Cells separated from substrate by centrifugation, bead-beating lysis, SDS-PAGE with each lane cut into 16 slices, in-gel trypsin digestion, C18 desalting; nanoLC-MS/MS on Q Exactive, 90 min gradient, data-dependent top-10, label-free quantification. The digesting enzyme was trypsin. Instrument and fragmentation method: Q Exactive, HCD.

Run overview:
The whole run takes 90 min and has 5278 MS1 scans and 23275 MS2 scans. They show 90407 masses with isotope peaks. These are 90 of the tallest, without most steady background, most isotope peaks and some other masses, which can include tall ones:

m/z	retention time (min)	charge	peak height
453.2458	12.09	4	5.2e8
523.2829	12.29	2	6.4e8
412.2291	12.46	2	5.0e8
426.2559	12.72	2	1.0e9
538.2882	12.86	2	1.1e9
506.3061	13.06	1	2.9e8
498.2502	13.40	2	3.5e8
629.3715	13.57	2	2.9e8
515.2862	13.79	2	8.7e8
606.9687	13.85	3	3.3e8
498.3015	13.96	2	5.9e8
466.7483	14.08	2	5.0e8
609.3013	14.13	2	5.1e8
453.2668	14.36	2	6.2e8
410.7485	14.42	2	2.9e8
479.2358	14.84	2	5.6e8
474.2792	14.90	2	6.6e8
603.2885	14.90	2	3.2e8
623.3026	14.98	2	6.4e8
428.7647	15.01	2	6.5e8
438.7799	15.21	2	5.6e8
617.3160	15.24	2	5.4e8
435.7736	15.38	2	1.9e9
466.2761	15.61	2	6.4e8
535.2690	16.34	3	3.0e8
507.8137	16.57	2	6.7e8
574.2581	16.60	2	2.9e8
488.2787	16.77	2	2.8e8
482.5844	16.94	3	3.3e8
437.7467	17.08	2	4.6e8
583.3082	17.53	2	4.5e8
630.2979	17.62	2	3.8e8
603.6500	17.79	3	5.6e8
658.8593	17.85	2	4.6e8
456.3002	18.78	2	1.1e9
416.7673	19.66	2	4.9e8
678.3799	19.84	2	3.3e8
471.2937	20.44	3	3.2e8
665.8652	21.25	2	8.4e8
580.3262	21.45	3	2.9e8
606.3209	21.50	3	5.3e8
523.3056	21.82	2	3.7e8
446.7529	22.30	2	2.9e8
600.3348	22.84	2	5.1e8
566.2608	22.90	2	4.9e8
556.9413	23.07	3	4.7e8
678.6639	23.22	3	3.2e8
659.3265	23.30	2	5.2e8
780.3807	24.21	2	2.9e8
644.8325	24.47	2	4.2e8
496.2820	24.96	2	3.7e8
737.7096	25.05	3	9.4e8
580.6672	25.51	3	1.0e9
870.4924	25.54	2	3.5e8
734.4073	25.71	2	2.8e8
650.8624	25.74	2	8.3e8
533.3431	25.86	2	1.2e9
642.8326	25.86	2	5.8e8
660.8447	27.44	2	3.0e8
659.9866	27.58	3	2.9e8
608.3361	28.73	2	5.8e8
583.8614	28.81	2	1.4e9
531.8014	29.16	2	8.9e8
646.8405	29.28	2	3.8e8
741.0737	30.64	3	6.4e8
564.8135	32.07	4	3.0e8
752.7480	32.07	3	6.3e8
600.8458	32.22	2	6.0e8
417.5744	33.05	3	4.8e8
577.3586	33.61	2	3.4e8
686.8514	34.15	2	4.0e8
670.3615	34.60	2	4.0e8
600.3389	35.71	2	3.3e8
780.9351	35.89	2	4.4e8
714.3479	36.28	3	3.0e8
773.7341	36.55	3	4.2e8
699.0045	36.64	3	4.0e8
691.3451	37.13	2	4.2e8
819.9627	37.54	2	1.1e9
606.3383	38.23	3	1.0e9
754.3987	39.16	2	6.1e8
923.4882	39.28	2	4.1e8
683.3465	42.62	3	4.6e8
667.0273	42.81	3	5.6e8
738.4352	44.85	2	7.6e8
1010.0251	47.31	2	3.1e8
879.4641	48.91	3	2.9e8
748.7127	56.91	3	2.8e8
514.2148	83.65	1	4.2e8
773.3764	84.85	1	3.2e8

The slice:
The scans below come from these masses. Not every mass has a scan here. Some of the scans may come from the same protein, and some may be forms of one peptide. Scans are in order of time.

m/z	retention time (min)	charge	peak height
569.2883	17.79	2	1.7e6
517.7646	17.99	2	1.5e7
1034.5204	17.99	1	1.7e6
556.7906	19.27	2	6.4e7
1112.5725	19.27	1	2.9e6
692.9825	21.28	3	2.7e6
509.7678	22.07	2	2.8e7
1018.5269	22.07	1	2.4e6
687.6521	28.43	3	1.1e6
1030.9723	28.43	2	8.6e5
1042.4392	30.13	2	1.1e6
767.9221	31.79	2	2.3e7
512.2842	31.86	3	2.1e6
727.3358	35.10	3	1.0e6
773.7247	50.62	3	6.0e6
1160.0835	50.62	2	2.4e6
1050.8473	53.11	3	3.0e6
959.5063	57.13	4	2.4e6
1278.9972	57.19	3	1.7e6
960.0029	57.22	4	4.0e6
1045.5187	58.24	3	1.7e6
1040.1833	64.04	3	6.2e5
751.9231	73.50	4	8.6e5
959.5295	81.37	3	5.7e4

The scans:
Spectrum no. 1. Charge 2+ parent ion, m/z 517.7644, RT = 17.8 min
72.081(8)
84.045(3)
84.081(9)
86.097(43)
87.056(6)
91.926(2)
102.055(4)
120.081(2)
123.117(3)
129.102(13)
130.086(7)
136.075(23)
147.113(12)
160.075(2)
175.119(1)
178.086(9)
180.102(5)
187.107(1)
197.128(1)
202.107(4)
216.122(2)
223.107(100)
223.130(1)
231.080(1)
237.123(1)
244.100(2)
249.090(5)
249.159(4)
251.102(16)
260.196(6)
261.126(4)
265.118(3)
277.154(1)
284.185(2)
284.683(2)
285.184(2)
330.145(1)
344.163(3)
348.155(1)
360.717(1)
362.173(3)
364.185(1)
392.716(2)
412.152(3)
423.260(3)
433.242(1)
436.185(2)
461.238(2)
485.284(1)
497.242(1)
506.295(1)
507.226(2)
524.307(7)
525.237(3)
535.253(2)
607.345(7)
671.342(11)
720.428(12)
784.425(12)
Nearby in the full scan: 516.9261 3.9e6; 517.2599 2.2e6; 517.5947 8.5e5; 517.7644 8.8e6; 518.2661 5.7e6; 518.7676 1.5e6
Peak identities: 147.11 is y1; 260.20 is y2; 423.26 is y3; 524.31 is y4; 671.34 is y5; 784.43 is y6; 392.72 is y6++; 251.10 is b2; 364.19 is b3; 129.10 is y1-H2O; 130.09 is y1-NH3; 506.30 is y4-H2O; 607.35 is y5-CH4SO; 720.43 is y6-CH4SO; 360.72 is y6-CH4SO++; 223.11 is a2; 231.08 is M[+15.9949]T-H2O internal; 237.12 is TY-CO internal; 249.09 is M[+15.9949]T internal; 249.16 is YI-CO internal; 261.13 is IM[+15.9949] internal; 265.12 is TY internal; 277.15 is YI internal; 344.16 is IM[+15.9949]T-H2O internal; 362.17 is IM[+15.9949]T internal; 412.15 is M[+15.9949]TY internal; 525.24 is YIM[+15.9949]T internal; 84.08 is Imm-K-NH3; 86.10 is Imm-L/I; 136.08 is Imm-Y
What it could be:
* SYIM[+15.9949]TYLK (0.99)

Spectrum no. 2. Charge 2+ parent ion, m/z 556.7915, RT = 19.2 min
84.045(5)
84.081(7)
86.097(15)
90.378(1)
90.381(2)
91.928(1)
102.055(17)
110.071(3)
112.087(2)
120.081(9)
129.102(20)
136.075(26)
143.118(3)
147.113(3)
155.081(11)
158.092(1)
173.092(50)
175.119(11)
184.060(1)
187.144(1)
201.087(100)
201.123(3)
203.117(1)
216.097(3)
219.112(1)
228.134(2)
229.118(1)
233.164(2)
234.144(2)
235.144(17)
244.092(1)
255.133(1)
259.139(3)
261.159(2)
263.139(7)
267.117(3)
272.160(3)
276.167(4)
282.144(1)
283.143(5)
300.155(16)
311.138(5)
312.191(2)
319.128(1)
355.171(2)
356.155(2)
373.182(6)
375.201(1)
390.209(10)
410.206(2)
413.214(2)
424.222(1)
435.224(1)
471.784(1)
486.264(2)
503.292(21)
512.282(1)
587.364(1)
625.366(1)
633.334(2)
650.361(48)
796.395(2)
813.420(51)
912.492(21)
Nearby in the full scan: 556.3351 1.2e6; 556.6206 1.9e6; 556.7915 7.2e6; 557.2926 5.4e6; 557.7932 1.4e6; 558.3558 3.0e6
Peak identities: 175.12 is y1; 276.17 is y2; 390.21 is y3; 503.29 is y4; 650.36 is y5; 813.42 is y6; 912.49 is y7; 201.09 is b2; 300.16 is b3; 158.09 is y1-NH3; 259.14 is y2-NH3; 373.18 is y3-NH3; 486.26 is y4-NH3; 633.33 is y5-NH3; 796.40 is y6-NH3; 282.14 is b3-H2O; 173.09 is a2; 272.16 is a3; 201.12 is EV-CO internal; 216.10 is NT internal; 228.13 is IN internal; 229.12 is EV internal; 233.16 is FI-CO internal; 235.14 is VY-CO internal; 261.16 is FI internal; 263.14 is VY internal; 283.14 is YF-CO internal; 311.14 is YF internal; 375.20 is FIN internal; 410.21 is VYF internal; 424.22 is YFI internal; 84.05 is Imm-E-H2O; 86.10 is Imm-L/I; 102.06 is Imm-E; 112.09 is Imm-R-NH3; 120.08 is Imm-F; 136.08 is Imm-Y
What it could be:
* AEVYFINTR (0.99)

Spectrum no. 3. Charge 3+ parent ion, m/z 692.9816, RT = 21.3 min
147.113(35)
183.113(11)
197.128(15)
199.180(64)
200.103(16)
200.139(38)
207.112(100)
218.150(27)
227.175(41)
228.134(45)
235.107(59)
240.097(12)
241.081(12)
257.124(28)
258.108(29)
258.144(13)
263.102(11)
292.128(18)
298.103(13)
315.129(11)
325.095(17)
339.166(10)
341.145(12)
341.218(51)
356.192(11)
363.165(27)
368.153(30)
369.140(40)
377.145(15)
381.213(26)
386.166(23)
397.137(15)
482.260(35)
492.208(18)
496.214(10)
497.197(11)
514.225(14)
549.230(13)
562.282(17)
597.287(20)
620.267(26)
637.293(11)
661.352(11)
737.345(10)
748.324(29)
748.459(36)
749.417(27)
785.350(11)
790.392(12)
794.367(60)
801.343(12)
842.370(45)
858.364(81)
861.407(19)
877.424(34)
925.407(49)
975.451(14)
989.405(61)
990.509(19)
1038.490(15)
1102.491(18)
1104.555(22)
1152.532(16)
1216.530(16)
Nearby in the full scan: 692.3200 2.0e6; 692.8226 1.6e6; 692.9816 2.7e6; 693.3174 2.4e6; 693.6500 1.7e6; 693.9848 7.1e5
Peak identities: 147.11 is y1; 218.15 is y2; 381.21 is y3; 482.26 is y4; 597.29 is y5; 801.34 is y7; 858.36 is y8; 989.41 is y9; 1102.49 is y10; 1216.53 is y11; 235.11 is b2; 363.17 is b3; 492.21 is b4; 549.23 is b5; 620.27 is b6; 748.32 is b7; 861.41 is b8; 975.45 is b9; 200.14 is y2-H2O; 737.35 is y7-CH4SO; 794.37 is y8-CH4SO; 925.41 is y9-CH4SO; 1038.49 is y10-CH4SO; 1152.53 is y11-CH4SO; 207.11 is a2; 240.10 is EGA-H2O internal; 257.12 is GAQ internal; 258.11 is EGA internal; 315.13 is QEG internal; 341.22 is INL internal; 356.19 is QIN internal; 386.17 is QEGA internal
What it could be:
* AYQEGAQINLMGGM[+15.9949]DTYAK (0.80)
* AYQEGAQINLM[+15.9949]GGMDTYAK (0.20)
These differ only in where the modification sits.

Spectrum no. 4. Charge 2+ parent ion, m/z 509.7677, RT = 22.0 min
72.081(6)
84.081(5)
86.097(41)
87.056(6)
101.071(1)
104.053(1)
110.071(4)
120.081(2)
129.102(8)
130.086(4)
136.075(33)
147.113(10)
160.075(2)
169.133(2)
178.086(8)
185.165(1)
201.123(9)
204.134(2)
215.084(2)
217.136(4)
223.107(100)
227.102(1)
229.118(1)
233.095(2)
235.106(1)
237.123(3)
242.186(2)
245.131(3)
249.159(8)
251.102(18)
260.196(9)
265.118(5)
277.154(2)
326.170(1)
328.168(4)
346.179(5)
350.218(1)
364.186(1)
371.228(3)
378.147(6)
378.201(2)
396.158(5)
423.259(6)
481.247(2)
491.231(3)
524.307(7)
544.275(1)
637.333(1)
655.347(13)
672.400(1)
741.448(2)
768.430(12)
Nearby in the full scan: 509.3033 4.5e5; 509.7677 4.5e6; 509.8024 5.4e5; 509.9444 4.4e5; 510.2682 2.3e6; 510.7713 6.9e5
Relative to scan 1, the neutral mass is about 15.99 Da lighter. The peaks in common include that scan's b2, b3, y1, y2, y3 and y4. Shifted by that mass: scan 1's y5 to 655.35, y6 to 768.43.
Peak identities: 147.11 is y1; 260.20 is y2; 423.26 is y3; 524.31 is y4; 655.35 is y5; 768.43 is y6; 251.10 is b2; 364.19 is b3; 129.10 is y1-H2O; 130.09 is y1-NH3; 242.19 is y2-H2O; 637.33 is y5-H2O; 233.10 is b2-H2O; 346.18 is b3-H2O; 223.11 is a2; 217.14 is IM-CO internal; 237.12 is TY-CO internal; 245.13 is IM internal; 249.16 is YI-CO internal; 265.12 is TY internal; 277.15 is YI internal; 378.15 is MTY-H2O internal; 378.20 is TYL internal; 396.16 is MTY internal; 84.08 is Imm-K-NH3; 86.10 is Imm-L/I; 104.05 is Imm-M; 136.08 is Imm-Y
What it could be:
* SYIMTYLK (0.99)

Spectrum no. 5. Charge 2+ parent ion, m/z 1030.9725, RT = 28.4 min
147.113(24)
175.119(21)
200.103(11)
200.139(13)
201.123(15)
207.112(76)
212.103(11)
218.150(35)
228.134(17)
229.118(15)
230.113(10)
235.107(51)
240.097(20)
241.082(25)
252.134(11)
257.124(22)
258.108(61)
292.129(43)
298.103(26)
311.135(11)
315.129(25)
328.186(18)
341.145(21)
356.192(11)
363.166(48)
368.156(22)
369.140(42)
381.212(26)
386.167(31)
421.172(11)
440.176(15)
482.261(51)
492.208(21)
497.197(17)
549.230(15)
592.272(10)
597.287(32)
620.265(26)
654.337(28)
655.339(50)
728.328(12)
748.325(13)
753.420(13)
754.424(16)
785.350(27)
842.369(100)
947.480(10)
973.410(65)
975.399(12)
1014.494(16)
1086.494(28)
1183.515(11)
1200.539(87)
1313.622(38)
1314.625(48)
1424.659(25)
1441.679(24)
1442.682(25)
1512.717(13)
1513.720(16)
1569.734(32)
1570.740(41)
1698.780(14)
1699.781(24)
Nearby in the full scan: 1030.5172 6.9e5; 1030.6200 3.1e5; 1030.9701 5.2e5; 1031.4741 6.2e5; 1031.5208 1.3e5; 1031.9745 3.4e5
Peak identities: 147.11 is y1; 218.15 is y2; 381.21 is y3; 482.26 is y4; 597.29 is y5; 728.33 is y6; 785.35 is y7; 842.37 is y8; 973.41 is y9; 1086.49 is y10; 1200.54 is y11; 1313.62 is y12; 1441.68 is y13; 1512.72 is y14; 1569.73 is y15; 1698.78 is y16; 235.11 is b2; 363.17 is b3; 492.21 is b4; 549.23 is b5; 620.27 is b6; 748.33 is b7; 200.14 is y2-H2O; 201.12 is y2-NH3; 1183.52 is y11-NH3; 1424.66 is y13-NH3; 207.11 is a2; 592.27 is a6; 200.10 is AQ internal; 228.13 is IN internal; 230.11 is QE-CO internal; 240.10 is QE-H2O internal; 257.12 is GAQ internal; 258.11 is QE internal; 292.13 is YQ internal; 315.13 is QEG internal; 356.19 is QIN internal; 386.17 is QEGA internal; 421.17 is YQE internal; 1314.63 is y12 13C; 1442.68 is y13 13C; 1513.72 is y14 13C; 1570.74 is y15 13C; 1699.78 is y16 13C
What it could be:
* AYQEGAQINLMGGMDTYAK (0.99)

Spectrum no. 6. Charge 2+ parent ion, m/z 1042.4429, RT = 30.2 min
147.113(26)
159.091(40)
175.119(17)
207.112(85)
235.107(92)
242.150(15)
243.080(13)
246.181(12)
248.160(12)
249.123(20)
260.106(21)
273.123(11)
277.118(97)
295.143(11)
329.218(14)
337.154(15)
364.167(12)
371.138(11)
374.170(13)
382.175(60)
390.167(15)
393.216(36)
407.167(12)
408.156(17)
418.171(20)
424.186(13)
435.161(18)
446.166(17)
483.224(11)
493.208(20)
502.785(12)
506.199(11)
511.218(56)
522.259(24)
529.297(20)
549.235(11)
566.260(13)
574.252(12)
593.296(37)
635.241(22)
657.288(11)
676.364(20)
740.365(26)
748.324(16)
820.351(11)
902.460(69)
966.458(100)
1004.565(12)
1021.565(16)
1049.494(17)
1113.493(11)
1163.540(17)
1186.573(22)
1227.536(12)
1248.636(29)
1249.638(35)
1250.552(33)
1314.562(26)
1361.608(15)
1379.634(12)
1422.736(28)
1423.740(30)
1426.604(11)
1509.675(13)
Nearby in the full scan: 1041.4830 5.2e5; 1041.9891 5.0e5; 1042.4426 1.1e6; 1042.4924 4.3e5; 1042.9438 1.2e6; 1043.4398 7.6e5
Peak identities: 147.11 is y1; 246.18 is y2; 393.22 is y3; 522.26 is y4; 593.30 is y5; 740.37 is y6; 966.46 is y8; 1113.49 is y9; 1227.54 is y10; 1314.56 is y11; 235.11 is b2; 382.18 is b3; 511.22 is b4; 329.22 is y3-CH4SO; 529.30 is y5-CH4SO; 676.36 is y6-CH4SO; 902.46 is y8-CH4SO; 1049.49 is y9-CH4SO; 1163.54 is y10-CH4SO; 1509.68 is y13-CH4SO; 364.17 is b3-H2O; 493.21 is b4-H2O; 207.11 is a2; 483.22 is a4; 249.12 is FE-CO internal; 260.11 is MQ internal; 277.12 is FE internal; 295.14 is FF internal; 374.17 is PEF internal; 408.16 is FEM internal; 424.19 is FFE internal; 446.17 is SNM[+15.9949]P internal; 574.25 is PEFAE internal
What it could be:
* SFFEMQSNM[+15.9949]PEFAEM[+15.9949]VK (0.99)

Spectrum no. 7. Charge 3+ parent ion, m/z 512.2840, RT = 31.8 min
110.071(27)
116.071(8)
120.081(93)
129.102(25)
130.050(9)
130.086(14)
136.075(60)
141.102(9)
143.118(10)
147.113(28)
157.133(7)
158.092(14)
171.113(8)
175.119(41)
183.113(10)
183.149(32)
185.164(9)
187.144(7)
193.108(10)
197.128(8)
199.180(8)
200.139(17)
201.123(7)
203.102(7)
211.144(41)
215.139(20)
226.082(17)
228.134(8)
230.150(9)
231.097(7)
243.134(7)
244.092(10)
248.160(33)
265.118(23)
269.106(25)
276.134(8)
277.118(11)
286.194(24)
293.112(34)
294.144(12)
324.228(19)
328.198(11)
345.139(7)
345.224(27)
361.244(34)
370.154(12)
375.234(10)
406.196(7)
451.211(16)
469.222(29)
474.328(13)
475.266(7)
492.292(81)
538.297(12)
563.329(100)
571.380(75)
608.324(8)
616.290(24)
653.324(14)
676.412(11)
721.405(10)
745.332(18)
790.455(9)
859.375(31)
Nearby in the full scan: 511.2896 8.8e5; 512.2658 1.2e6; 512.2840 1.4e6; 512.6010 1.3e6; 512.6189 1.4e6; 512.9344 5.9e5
Peak identities: 147.11 is y1; 248.16 is y2; 361.24 is y3; 474.33 is y4; 571.38 is y5; 286.19 is y5++; 293.11 is b2; 406.20 is b3; 129.10 is y1-H2O; 130.09 is y1-NH3; 230.15 is y2-H2O; 116.07 is y2-NH3++; 265.12 is a2; 324.23 is LPI internal; 345.14 is TEN internal; 136.08 is Imm-Y
What it could be:
* YELTTENLPILTK (0.99)
Probable co-eluting peptide: HMTVFENIAFGLR [z=3] - 175.12 is y1; 269.11 is b2; 345.22 is y3; 370.15 is b3; 469.22 is b4; 492.29 is y4; 563.33 is y5; 616.29 is b5; 676.41 is y6; 745.33 is b6; 790.46 is y7; 859.38 is b7

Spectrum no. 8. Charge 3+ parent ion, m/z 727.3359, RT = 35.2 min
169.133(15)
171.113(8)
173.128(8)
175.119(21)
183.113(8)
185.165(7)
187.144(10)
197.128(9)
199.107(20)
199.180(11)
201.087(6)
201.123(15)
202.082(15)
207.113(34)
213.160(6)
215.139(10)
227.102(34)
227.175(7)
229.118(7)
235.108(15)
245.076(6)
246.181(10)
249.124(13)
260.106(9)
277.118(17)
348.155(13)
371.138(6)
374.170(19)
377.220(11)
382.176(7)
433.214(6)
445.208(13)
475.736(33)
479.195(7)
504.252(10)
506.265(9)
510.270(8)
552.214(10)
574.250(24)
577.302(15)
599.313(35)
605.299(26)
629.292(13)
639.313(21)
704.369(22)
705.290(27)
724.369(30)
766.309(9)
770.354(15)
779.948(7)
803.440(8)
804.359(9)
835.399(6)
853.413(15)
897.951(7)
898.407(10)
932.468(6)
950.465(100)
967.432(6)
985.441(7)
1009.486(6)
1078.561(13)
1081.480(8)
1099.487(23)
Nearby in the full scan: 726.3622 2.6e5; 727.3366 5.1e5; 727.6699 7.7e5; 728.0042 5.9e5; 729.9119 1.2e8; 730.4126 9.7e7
Peak identities: 246.18 is y2; 377.22 is y3; 506.27 is y4; 577.30 is y5; 724.37 is y6; 853.41 is y7; 950.47 is y8; 475.74 is y8++; 510.27 is b4; 639.31 is b5; 770.35 is b6; 898.41 is b7; 985.44 is b8; 1099.49 is b9; 835.40 is y7-H2O; 199.11 is b2-NH3; 967.43 is b8-H2O; 1081.48 is b9-H2O; 348.16 is EFA internal; 374.17 is PEF internal; 382.18 is SFF internal; 445.21 is PEFA internal; 479.20 is FAEM internal; 574.25 is PEFAE internal; 705.29 is PEFAEM internal
What it could be:
* KSFFEMQSNMPEFAEMVK (0.99)

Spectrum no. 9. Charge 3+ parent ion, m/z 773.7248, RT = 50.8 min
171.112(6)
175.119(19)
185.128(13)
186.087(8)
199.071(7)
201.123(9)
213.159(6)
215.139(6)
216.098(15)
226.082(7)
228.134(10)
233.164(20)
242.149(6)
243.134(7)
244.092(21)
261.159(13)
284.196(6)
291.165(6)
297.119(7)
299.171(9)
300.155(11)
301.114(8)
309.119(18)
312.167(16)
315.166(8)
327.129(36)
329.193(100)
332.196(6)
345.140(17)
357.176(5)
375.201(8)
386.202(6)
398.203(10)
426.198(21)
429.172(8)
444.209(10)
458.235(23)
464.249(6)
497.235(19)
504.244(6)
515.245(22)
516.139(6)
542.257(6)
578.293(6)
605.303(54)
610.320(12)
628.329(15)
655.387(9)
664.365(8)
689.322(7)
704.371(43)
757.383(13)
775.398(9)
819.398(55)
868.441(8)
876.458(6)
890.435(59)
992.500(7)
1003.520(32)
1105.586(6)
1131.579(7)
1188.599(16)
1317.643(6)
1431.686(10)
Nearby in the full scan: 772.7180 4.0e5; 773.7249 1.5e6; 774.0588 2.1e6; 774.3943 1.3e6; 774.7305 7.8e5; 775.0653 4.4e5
Peak identities: 175.12 is y1; 329.19 is y3; 458.24 is y4; 605.30 is y5; 704.37 is y6; 819.40 is y7; 890.44 is y8; 1003.52 is y9; 1317.64 is y12; 1431.69 is y13; 345.14 is b3; 444.21 is b4; 515.25 is b5; 628.33 is b6; 775.40 is b7; 312.17 is y3-NH3; 199.07 is b2-H2O; 327.13 is b3-H2O; 426.20 is b4-H2O; 497.24 is b5-H2O; 610.32 is b6-H2O; 757.38 is b7-H2O; 171.11 is VA internal; 185.13 is AI internal; 186.09 is GQ internal; 216.10 is SQ internal; 226.08 is NE-H2O internal; 228.13 is QV internal; 233.16 is IF-CO internal; 242.15 is QL internal; 244.09 is NE internal; 261.16 is IF internal; 284.20 is VAI internal; 299.17 is QVA internal; 300.16 is LAD internal; 301.11 is NEG internal; 315.17 is SQV internal; 332.20 is AIF internal; 357.18 is INE internal; 375.20 is FIN internal; 386.20 is SQVA internal; 429.17 is NEGQ internal; 504.24 is FINE internal
What it could be:
* ESQVAIFINEGQLADVFEPGR (0.99)

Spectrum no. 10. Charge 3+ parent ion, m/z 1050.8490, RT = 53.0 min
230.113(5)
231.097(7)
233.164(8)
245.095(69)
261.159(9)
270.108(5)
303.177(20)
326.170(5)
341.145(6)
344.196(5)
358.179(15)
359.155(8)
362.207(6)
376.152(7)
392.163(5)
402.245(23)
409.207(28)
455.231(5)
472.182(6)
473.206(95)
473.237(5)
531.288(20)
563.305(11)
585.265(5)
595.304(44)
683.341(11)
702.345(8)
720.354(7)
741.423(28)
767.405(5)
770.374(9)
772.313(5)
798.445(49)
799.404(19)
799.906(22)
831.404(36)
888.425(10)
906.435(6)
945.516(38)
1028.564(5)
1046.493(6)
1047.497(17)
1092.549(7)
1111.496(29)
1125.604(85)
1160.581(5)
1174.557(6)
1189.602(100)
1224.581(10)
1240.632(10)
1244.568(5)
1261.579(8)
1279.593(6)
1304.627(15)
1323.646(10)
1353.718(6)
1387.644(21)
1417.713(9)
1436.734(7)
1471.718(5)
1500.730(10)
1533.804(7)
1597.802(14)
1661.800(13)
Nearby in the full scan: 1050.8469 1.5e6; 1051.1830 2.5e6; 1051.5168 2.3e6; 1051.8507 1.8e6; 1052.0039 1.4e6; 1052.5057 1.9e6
Peak identities: 303.18 is y3; 402.25 is y4; 531.29 is y5; 741.42 is y7; 798.45 is y8; 945.52 is y9; 1092.55 is y10; 1189.60 is y11; 595.30 is y11++; 1304.63 is y12; 1417.71 is y13; 1661.80 is y15; 831.40 is y15++; 261.16 is b2; 362.21 is b3; 720.35 is b6; 906.44 is b7; 1279.59 is b11; 1125.60 is y11-CH4SO; 563.31 is y11-CH4SO++; 1240.63 is y12-CH4SO; 1353.72 is y13-CH4SO; 1597.80 is y15-CH4SO; 799.40 is y15-CH4SO++; 344.20 is b3-H2O; 473.24 is b4-H2O; 702.35 is b6-H2O; 888.43 is b7-H2O; 1046.49 is b9-H2O; 1174.56 is b10-H2O; 1261.58 is b11-H2O; 1471.72 is b13-H2O; 233.16 is a2; 230.11 is QT internal; 231.10 is TE internal; 245.10 is PM[+15.9949] internal; 326.17 is LDP internal; 341.15 is TEQ-H2O internal; 358.18 is LPM[+15.9949] internal; 359.16 is TEQ internal; 376.15 is M[+15.9949]LD internal; 392.16 is PM[+15.9949]F internal; 455.23 is PLPM[+15.9949] internal; 473.21 is PM[+15.9949]LD internal; 683.34 is PLPM[+15.9949]LD internal; 799.91 is y15-CH4SO++ 13C
What it could be:
* LFTEQTWGTQSPLPM[+15.9949]LDPM[+15.9949]FGPIEVGAR (0.99)

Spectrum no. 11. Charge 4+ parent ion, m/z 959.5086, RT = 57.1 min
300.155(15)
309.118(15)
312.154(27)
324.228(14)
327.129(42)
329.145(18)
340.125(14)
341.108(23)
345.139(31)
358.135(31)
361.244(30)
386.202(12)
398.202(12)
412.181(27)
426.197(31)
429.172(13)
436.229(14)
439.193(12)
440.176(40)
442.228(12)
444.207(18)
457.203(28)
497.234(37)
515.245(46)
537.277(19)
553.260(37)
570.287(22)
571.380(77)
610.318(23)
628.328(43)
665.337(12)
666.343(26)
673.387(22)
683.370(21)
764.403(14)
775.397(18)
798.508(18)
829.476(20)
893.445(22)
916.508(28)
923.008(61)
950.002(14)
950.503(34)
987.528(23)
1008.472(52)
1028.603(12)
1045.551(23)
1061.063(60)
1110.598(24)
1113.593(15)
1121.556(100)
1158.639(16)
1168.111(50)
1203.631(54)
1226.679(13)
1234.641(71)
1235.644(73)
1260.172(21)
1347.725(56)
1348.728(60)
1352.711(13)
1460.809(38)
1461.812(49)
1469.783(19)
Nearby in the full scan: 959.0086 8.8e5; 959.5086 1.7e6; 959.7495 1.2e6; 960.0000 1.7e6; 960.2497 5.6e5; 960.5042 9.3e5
Relative to scan 9, this peptide measures about 1515.85 Da heavier. Shared peaks include that scan's b3, b4, b5, b6 and b7.
Peak identities: 361.24 is y3; 571.38 is y5; 798.51 is y7; 1028.60 is y9; 923.01 is y16++; 987.53 is y17++; 1061.06 is y18++; 1110.60 is y19++; 1168.11 is y20++; 1203.63 is y21++; 1260.17 is y22++; 1352.71 is y24++; 345.14 is b3; 444.21 is b4; 515.25 is b5; 628.33 is b6; 775.40 is b7; 327.13 is b3-H2O; 426.20 is b4-H2O; 497.23 is b5-H2O; 610.32 is b6-H2O; 300.16 is LAD internal; 324.23 is LPI internal; 386.20 is SQVA internal; 429.17 is NEGQ internal
What it could be:
* ESQVAIFINEGQLADVFEPGRYELTTENLPILTK (0.90)

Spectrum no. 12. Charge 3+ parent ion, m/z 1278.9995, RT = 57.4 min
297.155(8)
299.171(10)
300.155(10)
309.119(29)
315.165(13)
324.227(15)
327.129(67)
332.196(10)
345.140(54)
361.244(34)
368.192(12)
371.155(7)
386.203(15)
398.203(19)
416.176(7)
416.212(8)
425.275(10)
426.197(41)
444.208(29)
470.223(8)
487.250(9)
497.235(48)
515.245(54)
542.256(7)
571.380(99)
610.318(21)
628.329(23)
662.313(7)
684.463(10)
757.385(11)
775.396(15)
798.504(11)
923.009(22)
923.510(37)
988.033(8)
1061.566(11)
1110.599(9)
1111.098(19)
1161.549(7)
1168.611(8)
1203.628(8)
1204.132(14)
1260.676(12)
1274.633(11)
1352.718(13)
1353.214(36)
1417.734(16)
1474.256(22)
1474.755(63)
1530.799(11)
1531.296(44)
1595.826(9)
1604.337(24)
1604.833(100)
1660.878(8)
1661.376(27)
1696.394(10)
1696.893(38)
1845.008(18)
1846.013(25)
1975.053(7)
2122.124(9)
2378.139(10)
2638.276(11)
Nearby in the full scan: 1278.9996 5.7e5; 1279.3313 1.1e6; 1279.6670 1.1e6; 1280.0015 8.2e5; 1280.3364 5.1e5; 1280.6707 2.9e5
The same neutral mass as scan 11, at another charge and at about the same time. Recurring here: scan 11's b7, y3, y5, y7, y16++, y19++, y21++ and y24++.
Peak identities: 361.24 is y3; 571.38 is y5; 684.46 is y6; 798.50 is y7; 1845.01 is y16; 923.01 is y16++; 1110.60 is y19++; 1203.63 is y21++; 1352.72 is y24++; 1474.26 is y26++; 1530.80 is y27++; 1604.34 is y28++; 1660.88 is y29++; 1696.39 is y30++; 345.14 is b3; 444.21 is b4; 515.25 is b5; 628.33 is b6; 775.40 is b7; 1595.83 is y28-NH3++; 327.13 is b3-H2O; 426.20 is b4-H2O; 497.24 is b5-H2O; 610.32 is b6-H2O; 757.39 is b7-H2O; 416.21 is a4; 487.25 is a5; 297.16 is SQV-H2O internal; 299.17 is QVA internal; 300.16 is LAD internal; 315.17 is SQV internal; 324.23 is LPI internal; 332.20 is AIF internal; 386.20 is SQVA internal; 425.28 is PILT internal; 923.51 is y16++ 13C; 1111.10 is y19++ 13C; 1204.13 is y21++ 13C; 1353.21 is y24++ 13C; 1474.76 is y26++ 13C; 1661.38 is y29++ 13C; 1696.89 is y30++ 13C; 1846.01 is y16 13C
What it could be:
* ESQVAIFINEGQLADVFEPGRYELTTENLPILTK (0.90)

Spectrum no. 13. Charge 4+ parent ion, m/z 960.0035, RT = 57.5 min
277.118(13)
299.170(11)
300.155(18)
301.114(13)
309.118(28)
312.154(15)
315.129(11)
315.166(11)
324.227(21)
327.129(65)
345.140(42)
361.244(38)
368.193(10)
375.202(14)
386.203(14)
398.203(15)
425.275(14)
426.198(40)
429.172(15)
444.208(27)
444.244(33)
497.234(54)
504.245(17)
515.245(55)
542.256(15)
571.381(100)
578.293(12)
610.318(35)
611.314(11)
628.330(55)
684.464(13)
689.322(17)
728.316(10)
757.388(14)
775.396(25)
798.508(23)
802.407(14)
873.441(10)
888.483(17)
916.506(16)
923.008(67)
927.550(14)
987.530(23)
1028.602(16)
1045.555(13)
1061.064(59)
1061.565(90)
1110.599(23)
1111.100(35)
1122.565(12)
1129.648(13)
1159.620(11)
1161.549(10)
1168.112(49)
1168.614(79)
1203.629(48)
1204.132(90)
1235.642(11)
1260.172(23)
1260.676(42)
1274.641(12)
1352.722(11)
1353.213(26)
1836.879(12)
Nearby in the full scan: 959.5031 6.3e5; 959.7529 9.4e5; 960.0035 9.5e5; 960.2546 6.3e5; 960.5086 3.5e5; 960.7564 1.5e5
Peak identities: 361.24 is y3; 571.38 is y5; 684.46 is y6; 798.51 is y7; 927.55 is y8; 1028.60 is y9; 1129.65 is y10; 923.01 is y16++; 987.53 is y17++; 1061.06 is y18++; 1110.60 is y19++; 1168.11 is y20++; 1203.63 is y21++; 1260.17 is y22++; 1352.72 is y24++; 345.14 is b3; 444.21 is b4; 515.25 is b5; 628.33 is b6; 775.40 is b7; 888.48 is b8; 327.13 is b3-H2O; 426.20 is b4-H2O; 497.23 is b5-H2O; 610.32 is b6-H2O; 757.39 is b7-H2O; 277.12 is FE internal; 299.17 is QVA internal; 300.16 is LAD internal; 301.11 is NEG internal; 315.13 is EGQ internal; 315.17 is SQV internal; 324.23 is LPI internal; 375.20 is FIN internal; 386.20 is SQVA internal; 425.28 is PILT internal; 429.17 is NEGQ internal; 504.25 is FINE internal; 1061.57 is y18++ 13C; 1111.10 is y19++ 13C; 1168.61 is y20++ 13C; 1204.13 is y21++ 13C; 1260.68 is y22++ 13C; 1353.21 is y24++ 13C
What it could be:
* ESQVAIFINEGQLADVFEPGRYELTTENLPILTK as its M+2 isotope (0.95)

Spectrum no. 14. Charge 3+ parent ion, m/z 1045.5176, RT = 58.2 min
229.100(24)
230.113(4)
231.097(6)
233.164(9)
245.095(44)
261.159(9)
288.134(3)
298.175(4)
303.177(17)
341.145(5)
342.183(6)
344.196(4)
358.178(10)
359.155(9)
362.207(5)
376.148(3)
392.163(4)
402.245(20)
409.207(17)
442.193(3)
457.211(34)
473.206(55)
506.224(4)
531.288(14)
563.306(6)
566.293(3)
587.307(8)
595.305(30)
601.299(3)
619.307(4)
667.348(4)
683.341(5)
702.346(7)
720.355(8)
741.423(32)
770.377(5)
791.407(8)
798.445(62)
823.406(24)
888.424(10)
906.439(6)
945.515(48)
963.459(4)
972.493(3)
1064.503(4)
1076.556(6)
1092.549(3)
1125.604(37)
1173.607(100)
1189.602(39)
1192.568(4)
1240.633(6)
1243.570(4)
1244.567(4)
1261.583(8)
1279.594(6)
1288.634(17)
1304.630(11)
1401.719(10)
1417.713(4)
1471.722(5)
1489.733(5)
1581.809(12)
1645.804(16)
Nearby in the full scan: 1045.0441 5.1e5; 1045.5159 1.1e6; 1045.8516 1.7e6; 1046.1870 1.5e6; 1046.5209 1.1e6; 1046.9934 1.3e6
Against scan 10, this peptide measures about 15.99 Da lighter. Shared peaks include scan 10's b7, b11, y3, y4, y5, y7, y8 and y9. Shifted by that mass, divided by the ion's charge: scan 10's y10 to 1076.56, y11 to 1173.61, y11++ to 587.31, y12 to 1288.63, y13 to 1401.72.
Peak identities: 303.18 is y3; 402.25 is y4; 531.29 is y5; 741.42 is y7; 798.45 is y8; 945.52 is y9; 1076.56 is y10; 1173.61 is y11; 587.31 is y11++; 1288.63 is y12; 1401.72 is y13; 1645.80 is y15; 823.41 is y15++; 261.16 is b2; 362.21 is b3; 619.31 is b5; 720.36 is b6; 906.44 is b7; 963.46 is b8; 1064.50 is b9; 1192.57 is b10; 1279.59 is b11; 1489.73 is b13; 1581.81 is y15-CH4SO; 791.41 is y15-CH4SO++; 344.20 is b3-H2O; 601.30 is b5-H2O; 702.35 is b6-H2O; 888.42 is b7-H2O; 1261.58 is b11-H2O; 1471.72 is b13-H2O; 233.16 is a2; 229.10 is PM internal; 230.11 is QT internal; 231.10 is TE internal; 245.10 is PM[+15.9949] internal; 288.13 is TW internal; 298.18 is SPL internal; 341.15 is TEQ-H2O internal; 358.18 is LPM[+15.9949] internal; 359.16 is TEQ internal; 457.21 is LDPM internal; 473.21 is PM[+15.9949]LD internal; 506.22 is FTEQ internal; 683.34 is PLPM[+15.9949]LD internal
What it could be:
* LFTEQTWGTQSPLPM[+15.9949]LDPMFGPIEVGAR (0.95)
* LFTEQTWGTQSPLPMLDPM[+15.9949]FGPIEVGAR (0.05)
These differ only in where the modification sits.

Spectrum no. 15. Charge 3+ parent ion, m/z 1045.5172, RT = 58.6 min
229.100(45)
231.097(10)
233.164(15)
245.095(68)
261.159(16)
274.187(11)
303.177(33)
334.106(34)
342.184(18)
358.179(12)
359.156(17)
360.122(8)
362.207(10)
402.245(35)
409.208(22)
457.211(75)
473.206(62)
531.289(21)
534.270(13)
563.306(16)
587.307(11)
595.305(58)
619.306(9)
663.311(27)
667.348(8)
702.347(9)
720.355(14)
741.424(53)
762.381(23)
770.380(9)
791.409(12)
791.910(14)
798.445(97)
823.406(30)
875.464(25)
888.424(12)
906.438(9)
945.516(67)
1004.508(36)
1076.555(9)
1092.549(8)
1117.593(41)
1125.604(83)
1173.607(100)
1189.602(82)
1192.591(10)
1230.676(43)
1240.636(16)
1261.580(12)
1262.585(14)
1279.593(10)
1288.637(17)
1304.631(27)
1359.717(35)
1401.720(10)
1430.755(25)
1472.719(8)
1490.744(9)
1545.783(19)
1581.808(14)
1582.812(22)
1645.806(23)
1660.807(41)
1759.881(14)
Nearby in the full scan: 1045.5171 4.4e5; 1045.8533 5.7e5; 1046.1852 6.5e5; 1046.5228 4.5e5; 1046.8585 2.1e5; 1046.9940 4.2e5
The same precursor as scan 14 and at about the same time. The peaks in common include that scan's y9, y10, y11, y11++, y12, y13, y15 and y15++.
Peak identities: 303.18 is y3; 402.25 is y4; 531.29 is y5; 741.42 is y7; 798.45 is y8; 945.52 is y9; 1076.56 is y10; 1173.61 is y11; 587.31 is y11++; 1288.64 is y12; 1401.72 is y13; 1645.81 is y15; 823.41 is y15++; 261.16 is b2; 362.21 is b3; 619.31 is b5; 720.36 is b6; 906.44 is b7; 1279.59 is b11; 1581.81 is y15-CH4SO; 791.41 is y15-CH4SO++; 702.35 is b6-H2O; 888.42 is b7-H2O; 1261.58 is b11-H2O; 233.16 is a2; 358.18 is LPM[+15.9949] internal; 359.16 is TEQ internal; 457.21 is LDPM internal; 473.21 is PM[+15.9949]LD internal; 791.91 is y15-CH4SO++ 13C; 1262.59 is b11-H2O 13C; 1582.81 is y15-CH4SO 13C
What it could be:
* LFTEQTWGTQSPLPM[+15.9949]LDPMFGPIEVGAR (0.70)
* LFTEQTWGTQSPLPMLDPM[+15.9949]FGPIEVGAR (0.30)
These differ only in where the modification sits.

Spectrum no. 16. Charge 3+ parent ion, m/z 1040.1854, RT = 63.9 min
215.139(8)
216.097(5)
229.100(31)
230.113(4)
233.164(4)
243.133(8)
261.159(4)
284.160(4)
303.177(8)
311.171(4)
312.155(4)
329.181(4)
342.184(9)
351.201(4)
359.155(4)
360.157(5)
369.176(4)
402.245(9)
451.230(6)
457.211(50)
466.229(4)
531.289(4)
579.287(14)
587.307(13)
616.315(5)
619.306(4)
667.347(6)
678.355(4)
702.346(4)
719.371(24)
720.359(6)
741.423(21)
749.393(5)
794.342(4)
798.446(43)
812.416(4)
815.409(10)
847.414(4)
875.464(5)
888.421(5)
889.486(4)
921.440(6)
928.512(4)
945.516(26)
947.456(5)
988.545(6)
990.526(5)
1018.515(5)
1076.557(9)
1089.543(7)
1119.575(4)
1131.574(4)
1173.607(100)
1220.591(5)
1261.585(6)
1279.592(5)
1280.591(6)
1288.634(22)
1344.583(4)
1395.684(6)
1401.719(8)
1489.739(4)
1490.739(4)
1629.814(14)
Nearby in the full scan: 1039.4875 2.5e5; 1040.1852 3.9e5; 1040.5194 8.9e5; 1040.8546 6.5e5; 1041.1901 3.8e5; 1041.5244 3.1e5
Compared with scan 14, the neutral mass is about 16.00 Da lighter. Shared peaks include scan 14's y7, y8, y9, y10, y11, y11++, y12 and y13. Moved by the same mass, divided by the ion's charge: scan 14's y15 to 1629.81, y15++ to 815.41.
Peak identities: 303.18 is y3; 402.25 is y4; 531.29 is y5; 741.42 is y7; 798.45 is y8; 945.52 is y9; 1076.56 is y10; 1173.61 is y11; 587.31 is y11++; 1288.63 is y12; 1401.72 is y13; 1629.81 is y15; 815.41 is y15++; 261.16 is b2; 619.31 is b5; 720.36 is b6; 1279.59 is b11; 1489.74 is b13; 702.35 is b6-H2O; 888.42 is b7-H2O; 1261.59 is b11-H2O; 233.16 is a2; 215.14 is IE-CO internal; 216.10 is QS internal; 229.10 is PM internal; 230.11 is QT internal; 243.13 is IE internal; 342.18 is LPM internal; 359.16 is TEQ internal; 360.16 is MLD internal; 457.21 is PMLD internal; 667.35 is PLPMLD internal; 1280.59 is b11 13C; 1490.74 is b13 13C
What it could be:
* LFTEQTWGTQSPLPMLDPMFGPIEVGAR (0.99)

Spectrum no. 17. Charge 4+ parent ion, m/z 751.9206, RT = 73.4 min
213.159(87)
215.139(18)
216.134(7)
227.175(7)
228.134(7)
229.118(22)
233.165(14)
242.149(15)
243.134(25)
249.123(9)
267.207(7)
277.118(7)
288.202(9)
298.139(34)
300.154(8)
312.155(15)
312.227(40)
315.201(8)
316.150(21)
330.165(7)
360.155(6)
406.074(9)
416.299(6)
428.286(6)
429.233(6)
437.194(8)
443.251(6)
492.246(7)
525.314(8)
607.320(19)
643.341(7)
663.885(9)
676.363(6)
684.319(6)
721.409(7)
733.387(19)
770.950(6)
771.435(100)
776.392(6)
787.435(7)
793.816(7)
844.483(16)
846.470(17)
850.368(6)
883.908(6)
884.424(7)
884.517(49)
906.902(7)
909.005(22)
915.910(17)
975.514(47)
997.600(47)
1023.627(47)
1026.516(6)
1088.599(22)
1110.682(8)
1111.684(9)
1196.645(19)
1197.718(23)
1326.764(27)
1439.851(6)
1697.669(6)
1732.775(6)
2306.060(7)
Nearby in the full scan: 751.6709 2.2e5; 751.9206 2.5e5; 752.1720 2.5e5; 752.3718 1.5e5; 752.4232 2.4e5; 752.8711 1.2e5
Peak identities: 416.30 is y3; 771.44 is y6; 884.52 is y7; 997.60 is y8; 1110.68 is y9; 1197.72 is y10; 1326.76 is y11; 663.89 is y11++; 1439.85 is y12; 770.95 is y13++; 844.48 is y14++; 909.01 is y15++; 216.13 is b2; 492.25 is b4; 676.36 is b6; 733.39 is b7; 846.47 is b8; 975.51 is b9; 1088.60 is b10; 213.16 is LV internal; 215.14 is TI internal; 227.18 is LI internal; 229.12 is VE internal; 242.15 is ALG internal; 243.13 is LE internal; 249.12 is FT internal; 277.12 is FE internal; 300.15 is GLE internal; 312.16 is IES-H2O internal; 330.17 is IES internal; 443.25 is IESL internal; 1111.68 is y9 13C
What it could be:
* SKFEALGLELVEFTIESLILPEELRK as its M+1 isotope (0.99)

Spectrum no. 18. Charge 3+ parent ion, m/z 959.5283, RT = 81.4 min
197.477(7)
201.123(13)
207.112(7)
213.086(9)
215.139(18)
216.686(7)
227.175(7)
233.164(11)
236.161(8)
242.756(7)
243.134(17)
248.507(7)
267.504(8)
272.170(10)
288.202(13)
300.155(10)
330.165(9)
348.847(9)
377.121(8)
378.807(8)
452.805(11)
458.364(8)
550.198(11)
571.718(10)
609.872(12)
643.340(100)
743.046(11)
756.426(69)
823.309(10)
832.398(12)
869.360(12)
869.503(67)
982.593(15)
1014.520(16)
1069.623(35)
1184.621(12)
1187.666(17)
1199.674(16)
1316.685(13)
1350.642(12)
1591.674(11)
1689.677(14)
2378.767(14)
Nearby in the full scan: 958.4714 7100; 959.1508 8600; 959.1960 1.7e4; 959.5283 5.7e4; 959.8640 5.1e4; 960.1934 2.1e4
Peak identities: 288.20 is y2; 643.34 is y5; 756.43 is y6; 869.50 is y7; 982.59 is y8; 1069.62 is y9; 1187.67 is b11; 201.12 is SL internal; 215.14 is TI internal; 227.18 is LI internal; 243.13 is LE internal; 300.16 is GLE internal; 330.17 is IES internal
What it could be:
* SKFEALGLELVEFTIESLILPEELR as its M+1 isotope (0.90)

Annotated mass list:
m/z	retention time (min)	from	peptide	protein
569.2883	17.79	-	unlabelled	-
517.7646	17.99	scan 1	SYIM[+15.9949]TYLK	Membrane protease subunit, stomatin/prohibitin family, contains C-terminal Zn-ribbon domain (A3DG98)
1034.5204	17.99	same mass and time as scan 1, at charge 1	SYIM[+15.9949]TYLK	Membrane protease subunit, stomatin/prohibitin family, contains C-terminal Zn-ribbon domain (A3DG98)
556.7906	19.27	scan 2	AEVYFINTR	Membrane protease subunit, stomatin/prohibitin family, contains C-terminal Zn-ribbon domain (A3DG98)
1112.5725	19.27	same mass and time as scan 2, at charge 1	AEVYFINTR	Membrane protease subunit, stomatin/prohibitin family, contains C-terminal Zn-ribbon domain (A3DG98)
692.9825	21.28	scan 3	AYQEGAQINLMGGM[+15.9949]DTYAK (site uncertain)	Membrane protease subunit, stomatin/prohibitin family, contains C-terminal Zn-ribbon domain (A3DG98)
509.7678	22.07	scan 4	SYIMTYLK	Membrane protease subunit, stomatin/prohibitin family, contains C-terminal Zn-ribbon domain (A3DG98)
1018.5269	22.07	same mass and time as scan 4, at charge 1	SYIMTYLK	Membrane protease subunit, stomatin/prohibitin family, contains C-terminal Zn-ribbon domain (A3DG98)
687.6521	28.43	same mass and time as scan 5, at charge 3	AYQEGAQINLMGGMDTYAK	Membrane protease subunit, stomatin/prohibitin family, contains C-terminal Zn-ribbon domain (A3DG98)
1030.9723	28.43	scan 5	AYQEGAQINLMGGMDTYAK	Membrane protease subunit, stomatin/prohibitin family, contains C-terminal Zn-ribbon domain (A3DG98)
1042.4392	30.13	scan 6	SFFEMQSNM[+15.9949]PEFAEM[+15.9949]VK	Membrane protease subunit, stomatin/prohibitin family, contains C-terminal Zn-ribbon domain (A3DG98)
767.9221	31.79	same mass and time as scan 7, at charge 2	YELTTENLPILTK	Membrane protease subunit, stomatin/prohibitin family, contains C-terminal Zn-ribbon domain (A3DG98)
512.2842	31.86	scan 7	YELTTENLPILTK	Membrane protease subunit, stomatin/prohibitin family, contains C-terminal Zn-ribbon domain (A3DG98)
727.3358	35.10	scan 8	KSFFEMQSNMPEFAEMVK	Membrane protease subunit, stomatin/prohibitin family, contains C-terminal Zn-ribbon domain (A3DG98)
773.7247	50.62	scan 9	ESQVAIFINEGQLADVFEPGR	Membrane protease subunit, stomatin/prohibitin family, contains C-terminal Zn-ribbon domain (A3DG98)
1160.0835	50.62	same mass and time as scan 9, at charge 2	ESQVAIFINEGQLADVFEPGR	Membrane protease subunit, stomatin/prohibitin family, contains C-terminal Zn-ribbon domain (A3DG98)
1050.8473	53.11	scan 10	LFTEQTWGTQSPLPM[+15.9949]LDPM[+15.9949]FGPIEVGAR	Membrane protease subunit, stomatin/prohibitin family, contains C-terminal Zn-ribbon domain (A3DG98)
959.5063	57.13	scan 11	ESQVAIFINEGQLADVFEPGRYELTTENLPILTK	Membrane protease subunit, stomatin/prohibitin family, contains C-terminal Zn-ribbon domain (A3DG98)
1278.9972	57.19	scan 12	ESQVAIFINEGQLADVFEPGRYELTTENLPILTK	Membrane protease subunit, stomatin/prohibitin family, contains C-terminal Zn-ribbon domain (A3DG98)
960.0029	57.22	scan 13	ESQVAIFINEGQLADVFEPGRYELTTENLPILTK as its M+2 isotope	Membrane protease subunit, stomatin/prohibitin family, contains C-terminal Zn-ribbon domain (A3DG98)
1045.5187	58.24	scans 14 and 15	LFTEQTWGTQSPLPM[+15.9949]LDPMFGPIEVGAR (site uncertain)	Membrane protease subunit, stomatin/prohibitin family, contains C-terminal Zn-ribbon domain (A3DG98)
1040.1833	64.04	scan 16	LFTEQTWGTQSPLPMLDPMFGPIEVGAR	Membrane protease subunit, stomatin/prohibitin family, contains C-terminal Zn-ribbon domain (A3DG98)
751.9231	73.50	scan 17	SKFEALGLELVEFTIESLILPEELRK as its M+1 isotope	Membrane protease subunit, stomatin/prohibitin family, contains C-terminal Zn-ribbon domain (A3DG98)
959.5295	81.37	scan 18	SKFEALGLELVEFTIESLILPEELR as its M+1 isotope	Membrane protease subunit, stomatin/prohibitin family, contains C-terminal Zn-ribbon domain (A3DG98)

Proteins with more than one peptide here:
- Scans 1, 2, 3, 4, 5, 6, 7, 8, 9, 10, 11, 12, 13, 14, 15, 16, 17 and 18: 11 peptides of Membrane protease subunit, stomatin/prohibitin family, contains C-terminal Zn-ribbon domain (Cthe_1756, A3DG98, Acetivibrio thermocellus). These scans cover residues 46-79, 93-129, 164-171, 179-196 and 201-245 of its 388 residues.